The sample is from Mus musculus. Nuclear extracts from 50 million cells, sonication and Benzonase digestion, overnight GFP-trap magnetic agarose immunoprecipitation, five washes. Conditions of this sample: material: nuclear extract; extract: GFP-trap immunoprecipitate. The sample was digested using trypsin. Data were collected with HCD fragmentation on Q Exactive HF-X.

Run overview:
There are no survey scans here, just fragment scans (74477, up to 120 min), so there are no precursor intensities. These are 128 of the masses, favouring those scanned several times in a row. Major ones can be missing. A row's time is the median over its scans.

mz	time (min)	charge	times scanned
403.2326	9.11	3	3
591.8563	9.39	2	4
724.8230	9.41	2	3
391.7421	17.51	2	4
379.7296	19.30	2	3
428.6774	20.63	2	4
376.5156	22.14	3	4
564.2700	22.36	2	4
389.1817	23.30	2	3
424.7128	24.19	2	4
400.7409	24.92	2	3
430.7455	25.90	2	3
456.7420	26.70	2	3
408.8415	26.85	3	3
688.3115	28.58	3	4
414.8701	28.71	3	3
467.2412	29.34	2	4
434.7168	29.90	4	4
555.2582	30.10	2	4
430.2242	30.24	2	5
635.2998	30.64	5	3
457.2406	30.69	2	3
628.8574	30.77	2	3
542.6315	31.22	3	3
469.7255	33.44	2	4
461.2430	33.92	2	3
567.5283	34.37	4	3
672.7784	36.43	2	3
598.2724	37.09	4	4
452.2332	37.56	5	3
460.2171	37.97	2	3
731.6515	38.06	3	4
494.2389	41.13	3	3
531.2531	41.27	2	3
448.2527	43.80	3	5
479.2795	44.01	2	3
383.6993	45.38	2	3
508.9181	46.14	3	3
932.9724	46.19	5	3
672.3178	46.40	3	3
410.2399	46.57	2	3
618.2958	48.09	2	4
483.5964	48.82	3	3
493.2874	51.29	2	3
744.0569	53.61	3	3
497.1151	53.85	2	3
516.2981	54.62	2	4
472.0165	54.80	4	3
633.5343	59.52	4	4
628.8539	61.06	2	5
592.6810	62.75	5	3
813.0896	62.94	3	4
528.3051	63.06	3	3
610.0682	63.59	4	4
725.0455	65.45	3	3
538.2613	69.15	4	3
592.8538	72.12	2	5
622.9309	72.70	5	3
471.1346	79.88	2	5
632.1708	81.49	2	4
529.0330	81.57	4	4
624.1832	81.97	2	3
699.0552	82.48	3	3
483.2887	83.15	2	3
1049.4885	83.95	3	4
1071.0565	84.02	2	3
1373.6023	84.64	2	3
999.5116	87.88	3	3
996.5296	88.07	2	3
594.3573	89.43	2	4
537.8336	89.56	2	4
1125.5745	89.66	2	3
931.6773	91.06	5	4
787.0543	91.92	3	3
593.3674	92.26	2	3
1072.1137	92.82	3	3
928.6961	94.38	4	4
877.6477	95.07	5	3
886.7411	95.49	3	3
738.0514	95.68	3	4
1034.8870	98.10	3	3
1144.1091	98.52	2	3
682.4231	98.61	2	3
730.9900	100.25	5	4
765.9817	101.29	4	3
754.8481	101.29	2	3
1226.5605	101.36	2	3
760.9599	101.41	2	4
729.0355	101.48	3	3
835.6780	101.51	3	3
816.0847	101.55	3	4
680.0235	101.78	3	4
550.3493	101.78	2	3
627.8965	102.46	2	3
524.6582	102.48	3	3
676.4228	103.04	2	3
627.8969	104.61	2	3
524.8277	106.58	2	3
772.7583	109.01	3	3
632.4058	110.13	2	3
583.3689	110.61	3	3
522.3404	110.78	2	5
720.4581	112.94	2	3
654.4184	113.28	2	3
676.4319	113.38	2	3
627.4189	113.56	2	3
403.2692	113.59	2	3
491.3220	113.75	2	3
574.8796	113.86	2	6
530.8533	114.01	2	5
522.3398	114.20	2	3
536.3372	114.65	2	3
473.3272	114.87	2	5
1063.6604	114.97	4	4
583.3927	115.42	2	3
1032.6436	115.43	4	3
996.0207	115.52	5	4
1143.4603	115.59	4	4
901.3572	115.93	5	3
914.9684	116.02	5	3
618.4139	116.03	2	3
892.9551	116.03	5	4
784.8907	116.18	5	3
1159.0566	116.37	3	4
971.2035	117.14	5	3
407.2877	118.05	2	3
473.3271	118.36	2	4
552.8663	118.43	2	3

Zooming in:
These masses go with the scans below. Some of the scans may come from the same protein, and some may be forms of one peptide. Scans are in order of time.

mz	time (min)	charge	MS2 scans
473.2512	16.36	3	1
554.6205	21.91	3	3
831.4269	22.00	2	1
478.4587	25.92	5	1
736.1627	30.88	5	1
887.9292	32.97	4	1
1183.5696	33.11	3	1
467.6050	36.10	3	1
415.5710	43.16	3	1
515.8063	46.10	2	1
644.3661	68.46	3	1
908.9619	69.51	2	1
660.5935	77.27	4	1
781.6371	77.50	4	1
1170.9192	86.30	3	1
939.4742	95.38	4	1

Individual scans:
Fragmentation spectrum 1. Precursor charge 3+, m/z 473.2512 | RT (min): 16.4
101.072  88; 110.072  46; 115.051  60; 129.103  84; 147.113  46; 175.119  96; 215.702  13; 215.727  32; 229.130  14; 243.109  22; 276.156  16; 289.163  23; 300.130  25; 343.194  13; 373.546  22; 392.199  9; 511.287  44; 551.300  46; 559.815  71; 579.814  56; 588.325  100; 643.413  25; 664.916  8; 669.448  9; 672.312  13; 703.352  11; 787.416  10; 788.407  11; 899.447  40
Assignment: GGQGPPPPRRENR
Assignment confidence: almost certain
Protein: Protein PRRC2A (Prrc2a, Q7TSC1)
Fragment ions:
101.072,immonium Q
115.051,b2
175.119,y1
243.109,b3
289.163,y2
300.130,b4
511.287,y8++
551.300,y9-NH3++
559.815,y9++
579.814,y10-NH3++
588.325,y10++

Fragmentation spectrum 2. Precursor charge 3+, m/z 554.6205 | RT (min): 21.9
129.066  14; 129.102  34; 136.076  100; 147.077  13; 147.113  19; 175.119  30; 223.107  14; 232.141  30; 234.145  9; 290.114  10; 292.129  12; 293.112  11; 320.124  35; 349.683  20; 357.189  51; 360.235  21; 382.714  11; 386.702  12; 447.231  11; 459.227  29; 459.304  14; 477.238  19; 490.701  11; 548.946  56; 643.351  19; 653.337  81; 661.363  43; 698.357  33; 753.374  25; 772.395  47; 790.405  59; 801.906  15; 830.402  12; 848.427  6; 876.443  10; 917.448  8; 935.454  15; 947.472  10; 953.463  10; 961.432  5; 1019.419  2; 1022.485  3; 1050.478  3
Assignment: RAEPPGREAPGPAGSGR
Assignment confidence: highly likely
Protein: Telomerase RNA component interacting RNase (Trir, Q9D735)
Fragment ions:
175.119,y1
232.141,y2
349.683,y8++
357.189,b3
382.714,b7++
447.231,y5
548.946,prec-NH3+++
653.337,y14++
698.357,y8
753.374,y16++
947.472,b9-NH3

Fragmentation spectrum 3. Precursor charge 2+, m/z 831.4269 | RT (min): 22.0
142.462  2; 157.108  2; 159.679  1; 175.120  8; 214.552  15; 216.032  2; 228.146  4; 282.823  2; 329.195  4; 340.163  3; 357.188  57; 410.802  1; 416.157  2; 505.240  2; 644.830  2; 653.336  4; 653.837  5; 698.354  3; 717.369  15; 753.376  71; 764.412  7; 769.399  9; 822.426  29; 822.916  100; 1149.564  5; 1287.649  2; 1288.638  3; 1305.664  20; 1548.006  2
The same neutral mass as scan 2, in a different charge state and at about the same time. Recurring here: scan 2's b3, y1, y8, y14++ and y16++.
Assignment: RAEPPGREAPGPAGSGR
Assignment confidence: highly likely
Protein: Telomerase RNA component interacting RNase (Trir, Q9D735)
Fragment ions:
157.108,y1-H2O
175.120,y1
228.146,b2
329.195,a3
340.163,b3-NH3
357.188,b3
644.830,y14-NH3++
653.336,y14++
653.837,y14++ M+1
698.354,y8
753.376,y16++
764.412,b7
769.399,y9
822.426,prec-H2O++
822.916,prec-NH3++
1287.649,y14-H2O
1288.638,y14-NH3
1305.664,y14

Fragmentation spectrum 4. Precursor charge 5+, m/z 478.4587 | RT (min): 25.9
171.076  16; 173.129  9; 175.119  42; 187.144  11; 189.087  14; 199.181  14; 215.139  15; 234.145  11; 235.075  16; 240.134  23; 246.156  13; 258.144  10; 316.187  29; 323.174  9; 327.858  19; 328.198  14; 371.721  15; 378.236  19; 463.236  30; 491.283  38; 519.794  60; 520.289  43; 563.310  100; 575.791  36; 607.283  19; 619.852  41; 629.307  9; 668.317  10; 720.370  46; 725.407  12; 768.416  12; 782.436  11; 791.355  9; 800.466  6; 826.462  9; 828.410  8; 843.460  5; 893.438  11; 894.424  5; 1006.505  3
Assignment: KEPSKEEPPQLSGPEAGRKPAR
Assignment confidence: highly likely
Protein: Protein PRRC2A (Prrc2a, Q7TSC1)
Fragment ions:
175.119,y1
240.134,b2-H2O
246.156,y2
258.144,b2
323.174,internal-PPQ
327.858,y9+++
378.236,y7++
463.236,b8++
491.283,y9++
519.794,y10++
563.310,y11++
575.791,b10++
619.852,y12++
828.410,b7

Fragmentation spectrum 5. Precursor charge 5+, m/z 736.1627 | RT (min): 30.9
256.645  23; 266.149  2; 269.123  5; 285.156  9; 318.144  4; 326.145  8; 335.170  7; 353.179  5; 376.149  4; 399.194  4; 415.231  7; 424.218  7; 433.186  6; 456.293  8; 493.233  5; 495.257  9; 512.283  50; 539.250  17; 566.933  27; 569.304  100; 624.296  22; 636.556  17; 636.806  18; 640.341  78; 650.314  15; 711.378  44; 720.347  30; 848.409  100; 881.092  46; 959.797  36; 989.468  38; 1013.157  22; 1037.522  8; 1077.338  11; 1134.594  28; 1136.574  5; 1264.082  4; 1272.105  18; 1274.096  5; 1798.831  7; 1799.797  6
Assignment: KMEEEQRQRQEEPPPGPQRPDPPASAAAGPGNPK
Assignment confidence: about even
Protein: Telomerase RNA component interacting RNase (Trir, Q9D735), if the peptide is right
Fragment ions:
256.645,y5++
266.149,internal-PPA
269.123,internal-PGN
285.156,y6++
326.145,internal-GPGN
353.179,internal-PPAS
415.231,y4
424.218,internal-PPASA
495.257,y5-NH3
512.283,y5
566.933,b13+++
569.304,y6
640.341,y7
711.378,y8
848.409,b21+++
989.468,b26+++
1013.157,b27+++
1134.594,y13
1272.105,b21++

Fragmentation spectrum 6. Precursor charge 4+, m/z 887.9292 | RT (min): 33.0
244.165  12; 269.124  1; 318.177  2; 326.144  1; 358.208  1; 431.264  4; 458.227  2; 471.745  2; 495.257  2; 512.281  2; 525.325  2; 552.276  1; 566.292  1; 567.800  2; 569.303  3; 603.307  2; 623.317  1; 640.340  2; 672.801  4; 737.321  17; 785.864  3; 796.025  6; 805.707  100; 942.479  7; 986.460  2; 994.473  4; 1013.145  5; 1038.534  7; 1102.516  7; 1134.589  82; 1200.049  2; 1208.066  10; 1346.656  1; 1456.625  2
Assignment: MEEEQRQRQEEPPPGPQRPDPPASAAAGPGNPK
Assignment confidence: highly likely
Protein: Telomerase RNA component interacting RNase (Trir, Q9D735)
Fragment ions:
244.165,y2
269.124,internal-PGN
326.144,internal-GPGN
358.208,y3
495.257,y5-NH3
512.281,y5
552.276,y6-NH3
567.800,y13++
569.303,y6
623.317,y7-NH3
640.340,y7
672.801,b10++
737.321,b11++
805.707,b20+++
1013.145,b28+++
1038.534,y22++
1102.516,b31+++
1134.589,y13
1208.066,b20++

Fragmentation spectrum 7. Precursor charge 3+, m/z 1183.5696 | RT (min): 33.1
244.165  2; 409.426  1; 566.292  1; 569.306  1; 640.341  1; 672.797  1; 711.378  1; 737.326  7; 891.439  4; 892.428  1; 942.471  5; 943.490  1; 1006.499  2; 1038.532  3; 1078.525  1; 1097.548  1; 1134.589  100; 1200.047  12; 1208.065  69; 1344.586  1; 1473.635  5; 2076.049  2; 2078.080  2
The same neutral mass as scan 6, in a different charge state and at about the same time. Shared peaks include scan 6's b10++, b11++, b20++, y2, y6, y7, y13 and y22++.
Assignment: MEEEQRQRQEEPPPGPQRPDPPASAAAGPGNPK
Assignment confidence: about even
Protein: Telomerase RNA component interacting RNase (Trir, Q9D735), if the peptide is right
Fragment ions:
244.165,y2
569.306,y6
640.341,y7
672.797,b10++
711.378,y8
737.326,b11++
1038.532,y22++
1134.589,y13
1208.065,b20++
1344.586,b10
1473.635,b11
2076.049,y22

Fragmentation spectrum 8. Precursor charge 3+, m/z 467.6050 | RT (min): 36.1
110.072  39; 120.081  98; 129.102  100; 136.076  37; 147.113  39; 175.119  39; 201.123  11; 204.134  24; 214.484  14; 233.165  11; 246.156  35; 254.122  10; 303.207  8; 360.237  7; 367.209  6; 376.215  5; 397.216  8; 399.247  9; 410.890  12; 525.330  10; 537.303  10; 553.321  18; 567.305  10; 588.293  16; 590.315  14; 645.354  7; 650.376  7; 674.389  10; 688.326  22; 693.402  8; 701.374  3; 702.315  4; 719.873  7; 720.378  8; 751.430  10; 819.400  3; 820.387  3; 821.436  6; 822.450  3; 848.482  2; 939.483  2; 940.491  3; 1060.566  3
Assignment: RKGGPGPTLSFVGK
Assignment confidence: almost certain
Protein: Telomerase RNA component interacting RNase (Trir, Q9D735)
Fragment ions:
120.081,immonium F
129.102,y1-H2O
147.113,y1
204.134,y2
367.209,b8-H2O++
376.215,b8++
399.247,b4
525.330,a6
537.303,y5
553.321,b6
650.376,b7
848.482,y8

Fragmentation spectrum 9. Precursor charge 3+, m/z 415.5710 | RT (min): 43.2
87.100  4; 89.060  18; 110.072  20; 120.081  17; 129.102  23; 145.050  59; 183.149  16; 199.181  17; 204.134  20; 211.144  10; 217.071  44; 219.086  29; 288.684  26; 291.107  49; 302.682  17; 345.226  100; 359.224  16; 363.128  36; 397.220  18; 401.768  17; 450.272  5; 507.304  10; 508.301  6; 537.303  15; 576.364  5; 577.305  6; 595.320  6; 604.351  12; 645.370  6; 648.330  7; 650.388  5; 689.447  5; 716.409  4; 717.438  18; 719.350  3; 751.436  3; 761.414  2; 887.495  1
Relative to scan 8, this peptide measures about 156.10 Da lighter. Shared peaks include scan 8's y2 and y5. Shifted by that mass: that scan's b6 to 397.220 (b5 here).
Assignment: KGGPGPTLSFVGK
Assignment confidence: highly likely
Protein: Telomerase RNA component interacting RNase (Trir, Q9D735)
Fragment ions:
120.081,immonium F
129.102,y1-H2O
204.134,y2
397.220,b5
450.272,y4
537.303,y5
577.305,b7-H2O
595.320,b7
650.388,y6
751.436,y7
887.495,y9-H2O

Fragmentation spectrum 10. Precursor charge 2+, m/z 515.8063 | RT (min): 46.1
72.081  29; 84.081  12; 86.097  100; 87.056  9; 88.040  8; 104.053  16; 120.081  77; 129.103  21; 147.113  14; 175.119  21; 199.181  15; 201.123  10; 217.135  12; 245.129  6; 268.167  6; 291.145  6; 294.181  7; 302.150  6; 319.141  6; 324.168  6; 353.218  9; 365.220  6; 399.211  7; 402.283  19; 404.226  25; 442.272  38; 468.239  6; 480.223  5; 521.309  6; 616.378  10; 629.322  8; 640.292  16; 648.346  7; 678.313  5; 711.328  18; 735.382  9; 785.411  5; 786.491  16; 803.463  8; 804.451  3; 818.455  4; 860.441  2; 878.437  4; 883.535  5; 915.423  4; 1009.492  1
Assignment: FPGLVDVRK
Assignment confidence: almost certain
Protein: Hypermethylated in cancer 2 protein (Hic2, Q9JLZ6)
Fragment ions:
72.081,immonium V
84.081,immonium K-NH3
86.097,immonium L/I
88.040,immonium D
120.081,immonium F
129.103,y1-H2O
147.113,y1
217.135,a2
245.129,b2
268.167,internal-PGL
302.150,b3
402.283,y3
442.272,y8++
616.378,y5
786.491,y7
883.535,y8

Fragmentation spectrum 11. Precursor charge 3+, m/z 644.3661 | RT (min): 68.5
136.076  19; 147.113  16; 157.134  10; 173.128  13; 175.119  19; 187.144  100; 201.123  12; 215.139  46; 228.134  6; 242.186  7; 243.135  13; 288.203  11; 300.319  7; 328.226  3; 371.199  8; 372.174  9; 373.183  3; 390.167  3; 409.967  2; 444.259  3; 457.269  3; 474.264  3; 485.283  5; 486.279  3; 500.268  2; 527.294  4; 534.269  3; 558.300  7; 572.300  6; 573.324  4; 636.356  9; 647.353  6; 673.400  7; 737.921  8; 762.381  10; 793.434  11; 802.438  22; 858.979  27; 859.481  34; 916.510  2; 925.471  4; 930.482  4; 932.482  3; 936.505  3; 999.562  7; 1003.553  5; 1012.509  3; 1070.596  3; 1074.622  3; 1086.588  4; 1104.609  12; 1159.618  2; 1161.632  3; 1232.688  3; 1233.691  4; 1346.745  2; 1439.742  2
Assignment: TLIEELKTLKDLYSHK
Assignment confidence: almost certain
Protein: Atf1 protein (Atf1, Q922R4)
Fragment ions:
136.076,immonium Y
147.113,y1
187.144,a2
215.139,b2
242.186,internal-LK
243.135,internal-IE
328.226,b3
371.199,y3
373.183,y6-NH3++
457.269,b4
534.269,y4
647.353,y5
673.400,y11++
737.921,y12++
762.381,y6
793.434,y13-H2O++
802.438,y13++
858.979,y14++
859.481,y14++ M+1
1003.553,y8
1086.588,y9-H2O
1104.609,y9
1232.688,y10
1233.691,y10 M+1

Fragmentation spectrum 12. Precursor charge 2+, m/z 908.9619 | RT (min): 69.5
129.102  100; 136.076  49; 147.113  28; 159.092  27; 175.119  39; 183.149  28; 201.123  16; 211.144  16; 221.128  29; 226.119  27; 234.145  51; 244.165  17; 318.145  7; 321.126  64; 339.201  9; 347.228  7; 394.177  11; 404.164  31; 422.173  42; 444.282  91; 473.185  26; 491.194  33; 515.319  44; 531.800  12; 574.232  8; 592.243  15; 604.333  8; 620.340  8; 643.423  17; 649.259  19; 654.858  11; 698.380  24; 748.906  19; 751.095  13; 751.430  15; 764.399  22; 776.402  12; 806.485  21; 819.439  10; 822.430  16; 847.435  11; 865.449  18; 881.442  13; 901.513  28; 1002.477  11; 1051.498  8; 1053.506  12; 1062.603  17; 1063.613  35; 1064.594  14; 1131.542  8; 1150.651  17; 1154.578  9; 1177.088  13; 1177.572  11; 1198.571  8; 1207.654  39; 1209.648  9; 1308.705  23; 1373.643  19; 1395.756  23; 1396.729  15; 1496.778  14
Assignment: [+42.0106]-MFTSTGSSGLYKAPLSK
Assignment confidence: almost certain
Protein: Ubiquitin-associated domain-containing protein 2 (Ubac2, Q8R1K1)
Fragment ions:
129.102,y1-H2O
136.076,immonium Y
147.113,y1
183.149,internal-PL-CO
201.123,internal-LS
211.144,internal-PL
234.145,y2
321.126,b2
347.228,y3
394.177,a3
404.164,b3-H2O
422.173,b3
444.282,y4
491.194,b4-H2O
515.319,y5
592.243,b5-H2O
604.333,y12++
643.423,y6
649.259,b6-H2O
654.858,y13++
698.380,y14++
748.906,y15++
806.485,y7
822.430,y16++
1063.613,y10
1150.651,y11
1207.654,y12
1308.705,y13
1373.643,b13
1395.756,y14
1496.778,y15

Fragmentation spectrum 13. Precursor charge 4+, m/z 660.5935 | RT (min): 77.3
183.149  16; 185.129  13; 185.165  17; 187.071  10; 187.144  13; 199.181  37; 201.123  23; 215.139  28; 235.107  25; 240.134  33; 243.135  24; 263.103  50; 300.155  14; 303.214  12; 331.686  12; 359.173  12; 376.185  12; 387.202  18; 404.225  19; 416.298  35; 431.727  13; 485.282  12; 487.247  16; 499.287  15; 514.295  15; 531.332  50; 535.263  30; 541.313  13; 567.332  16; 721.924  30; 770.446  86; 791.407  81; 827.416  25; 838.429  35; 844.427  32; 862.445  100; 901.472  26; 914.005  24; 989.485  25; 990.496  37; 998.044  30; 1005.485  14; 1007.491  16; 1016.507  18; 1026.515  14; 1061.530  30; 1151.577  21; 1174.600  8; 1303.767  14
Assignment: FDLEKYNQLKDAIAQAEMDLKR
Assignment confidence: almost certain
Protein: Calcium uniporter protein, mitochondrial (Mcu, Q3UMR5)
Fragment ions:
185.129,internal-AI
187.071,internal-DA
215.139,internal-LE-CO
235.107,a2
243.135,internal-LE
263.103,b2
300.155,internal-DAI
303.214,y2
331.686,y5++
376.185,b3
387.202,y6-H2O++
416.298,y3
431.727,y7++
487.247,y8-NH3++
514.295,y4-NH3
791.407,y6
844.427,y7-H2O
862.445,y7
990.496,y8
1061.530,y9
1151.577,b9

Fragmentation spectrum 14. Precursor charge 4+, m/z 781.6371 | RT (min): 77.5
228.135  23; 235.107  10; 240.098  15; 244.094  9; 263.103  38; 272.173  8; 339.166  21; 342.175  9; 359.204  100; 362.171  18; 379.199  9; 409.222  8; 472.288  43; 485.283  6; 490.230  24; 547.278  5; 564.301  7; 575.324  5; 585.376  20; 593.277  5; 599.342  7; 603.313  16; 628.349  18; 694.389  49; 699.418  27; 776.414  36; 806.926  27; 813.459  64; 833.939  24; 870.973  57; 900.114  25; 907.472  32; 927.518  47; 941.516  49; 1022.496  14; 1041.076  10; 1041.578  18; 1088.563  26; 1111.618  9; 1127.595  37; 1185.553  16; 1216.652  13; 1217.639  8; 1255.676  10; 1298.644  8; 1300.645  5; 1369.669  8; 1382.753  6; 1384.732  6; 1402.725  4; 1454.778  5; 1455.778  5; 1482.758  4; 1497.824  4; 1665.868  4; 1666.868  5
Assignment: QQVAPMDDETGKELVLALYDYQEKSPR
Assignment confidence: highly likely
Protein: Spectrin alpha chain, non-erythrocytic 1 (Sptan1, P16546)
Fragment ions:
240.098,b2-NH3
272.173,y2
339.166,b3-NH3
342.175,y3-NH3
359.204,y3
409.222,b4-H2O
593.277,y9++
907.472,y7
1022.496,y8
1185.553,y9
1298.644,y10
1300.645,y22++
1369.669,y11
1482.758,y12
Probable second peptide in the scan: FDVQLKDLEKWQNNLLPSR (3+, m/z 781.75): b2 263.103, b3 362.171, y4 472.288, b4 490.230, y5 585.376, b5 603.313, y6 699.418, y7 813.459, y8 941.516, b9 1088.563, y9 1127.595, y11 1384.732, y12 1497.824

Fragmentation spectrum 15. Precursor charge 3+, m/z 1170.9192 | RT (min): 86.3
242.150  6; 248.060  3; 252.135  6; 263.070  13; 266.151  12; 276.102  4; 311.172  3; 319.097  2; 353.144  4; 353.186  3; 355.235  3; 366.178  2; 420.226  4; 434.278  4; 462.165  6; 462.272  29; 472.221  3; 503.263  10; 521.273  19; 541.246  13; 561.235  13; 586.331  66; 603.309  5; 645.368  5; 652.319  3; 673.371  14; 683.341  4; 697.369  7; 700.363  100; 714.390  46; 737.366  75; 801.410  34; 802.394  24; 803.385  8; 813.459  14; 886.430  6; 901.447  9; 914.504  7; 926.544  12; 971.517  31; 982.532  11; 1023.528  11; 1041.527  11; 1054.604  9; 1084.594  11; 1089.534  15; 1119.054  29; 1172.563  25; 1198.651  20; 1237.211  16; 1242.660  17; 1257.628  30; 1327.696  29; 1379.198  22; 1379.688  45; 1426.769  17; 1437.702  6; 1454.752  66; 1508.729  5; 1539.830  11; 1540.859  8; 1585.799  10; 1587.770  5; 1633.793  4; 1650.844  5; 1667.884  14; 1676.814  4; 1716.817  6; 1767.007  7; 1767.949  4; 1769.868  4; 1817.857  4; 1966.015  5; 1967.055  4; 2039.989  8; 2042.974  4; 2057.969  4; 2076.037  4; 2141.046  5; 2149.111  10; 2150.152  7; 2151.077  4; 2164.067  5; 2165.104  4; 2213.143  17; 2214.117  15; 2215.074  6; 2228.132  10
Assignment: no peptide assigned

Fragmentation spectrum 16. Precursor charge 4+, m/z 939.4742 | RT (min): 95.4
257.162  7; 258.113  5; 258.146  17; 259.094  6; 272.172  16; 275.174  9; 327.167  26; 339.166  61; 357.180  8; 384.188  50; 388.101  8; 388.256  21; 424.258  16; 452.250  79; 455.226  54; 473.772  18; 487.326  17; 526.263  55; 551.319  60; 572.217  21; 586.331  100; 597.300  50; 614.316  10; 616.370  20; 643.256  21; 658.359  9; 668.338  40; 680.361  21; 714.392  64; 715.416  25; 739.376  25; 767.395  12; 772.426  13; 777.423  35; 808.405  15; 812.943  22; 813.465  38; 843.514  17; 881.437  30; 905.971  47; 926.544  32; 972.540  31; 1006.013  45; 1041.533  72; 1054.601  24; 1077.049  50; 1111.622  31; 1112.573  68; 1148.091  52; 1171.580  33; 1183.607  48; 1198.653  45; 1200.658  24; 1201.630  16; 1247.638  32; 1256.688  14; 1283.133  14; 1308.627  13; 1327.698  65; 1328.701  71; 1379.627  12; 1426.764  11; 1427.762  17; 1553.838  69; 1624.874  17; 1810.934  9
Assignment: EANELQQWITEKEAALTNEEVGADLEQVEVLQK
Assignment confidence: highly likely
Protein: Spectrin alpha chain, non-erythrocytic 1 (Sptan1, P16546)
Fragment ions:
257.162,y2-H2O
258.146,y2-NH3
275.174,y2
388.256,y3
487.326,y4
616.370,y5
714.392,y13++
972.540,y8
1183.607,y10-NH3
1200.658,y10
1328.701,y12
1427.762,y13

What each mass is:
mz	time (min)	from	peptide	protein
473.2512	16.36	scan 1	GGQGPPPPRRENR	Prrc2a
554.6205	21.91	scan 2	RAEPPGREAPGPAGSGR	Trir
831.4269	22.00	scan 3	RAEPPGREAPGPAGSGR	Trir
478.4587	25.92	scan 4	KEPSKEEPPQLSGPEAGRKPAR	Prrc2a
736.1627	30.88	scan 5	KMEEEQRQRQEEPPPGPQRPDPPASAAAGPGNPK (uncertain)	Trir, if the peptide is right
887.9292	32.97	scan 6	MEEEQRQRQEEPPPGPQRPDPPASAAAGPGNPK	Trir
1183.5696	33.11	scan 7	MEEEQRQRQEEPPPGPQRPDPPASAAAGPGNPK (uncertain)	Trir, if the peptide is right
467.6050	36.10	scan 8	RKGGPGPTLSFVGK	Trir
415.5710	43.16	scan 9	KGGPGPTLSFVGK	Trir
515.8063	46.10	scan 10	FPGLVDVRK	Hic2
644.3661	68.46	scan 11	TLIEELKTLKDLYSHK	Atf1
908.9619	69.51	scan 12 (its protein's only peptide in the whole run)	[+42.0106]-MFTSTGSSGLYKAPLSK	Ubac2 (rests on one peptide)
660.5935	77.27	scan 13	FDLEKYNQLKDAIAQAEMDLKR	Mcu
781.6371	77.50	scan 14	QQVAPMDDETGKELVLALYDYQEKSPR	Sptan1
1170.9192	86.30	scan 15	unknown	-
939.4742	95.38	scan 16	EANELQQWITEKEAALTNEEVGADLEQVEVLQK	Sptan1

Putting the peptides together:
- Scans 1 and 4: 2 peptides of Protein PRRC2A (Prrc2a, Q7TSC1). These scans cover residues 886-920 of its 2158 residues.
- Scans 2, 3, 6, 8 and 9: 4 peptides of Telomerase RNA component interacting RNase (Trir, Q9D735). These scans cover residues 7-23 and 69-115 of its 173 residues. Scans 5 and 7 may belong here too.
- Scans 14 and 16: 2 peptides of Spectrin alpha chain, non-erythrocytic 1 (Sptan1, P16546). These scans cover residues 958-984 and 1099-1131 of its 2472 residues.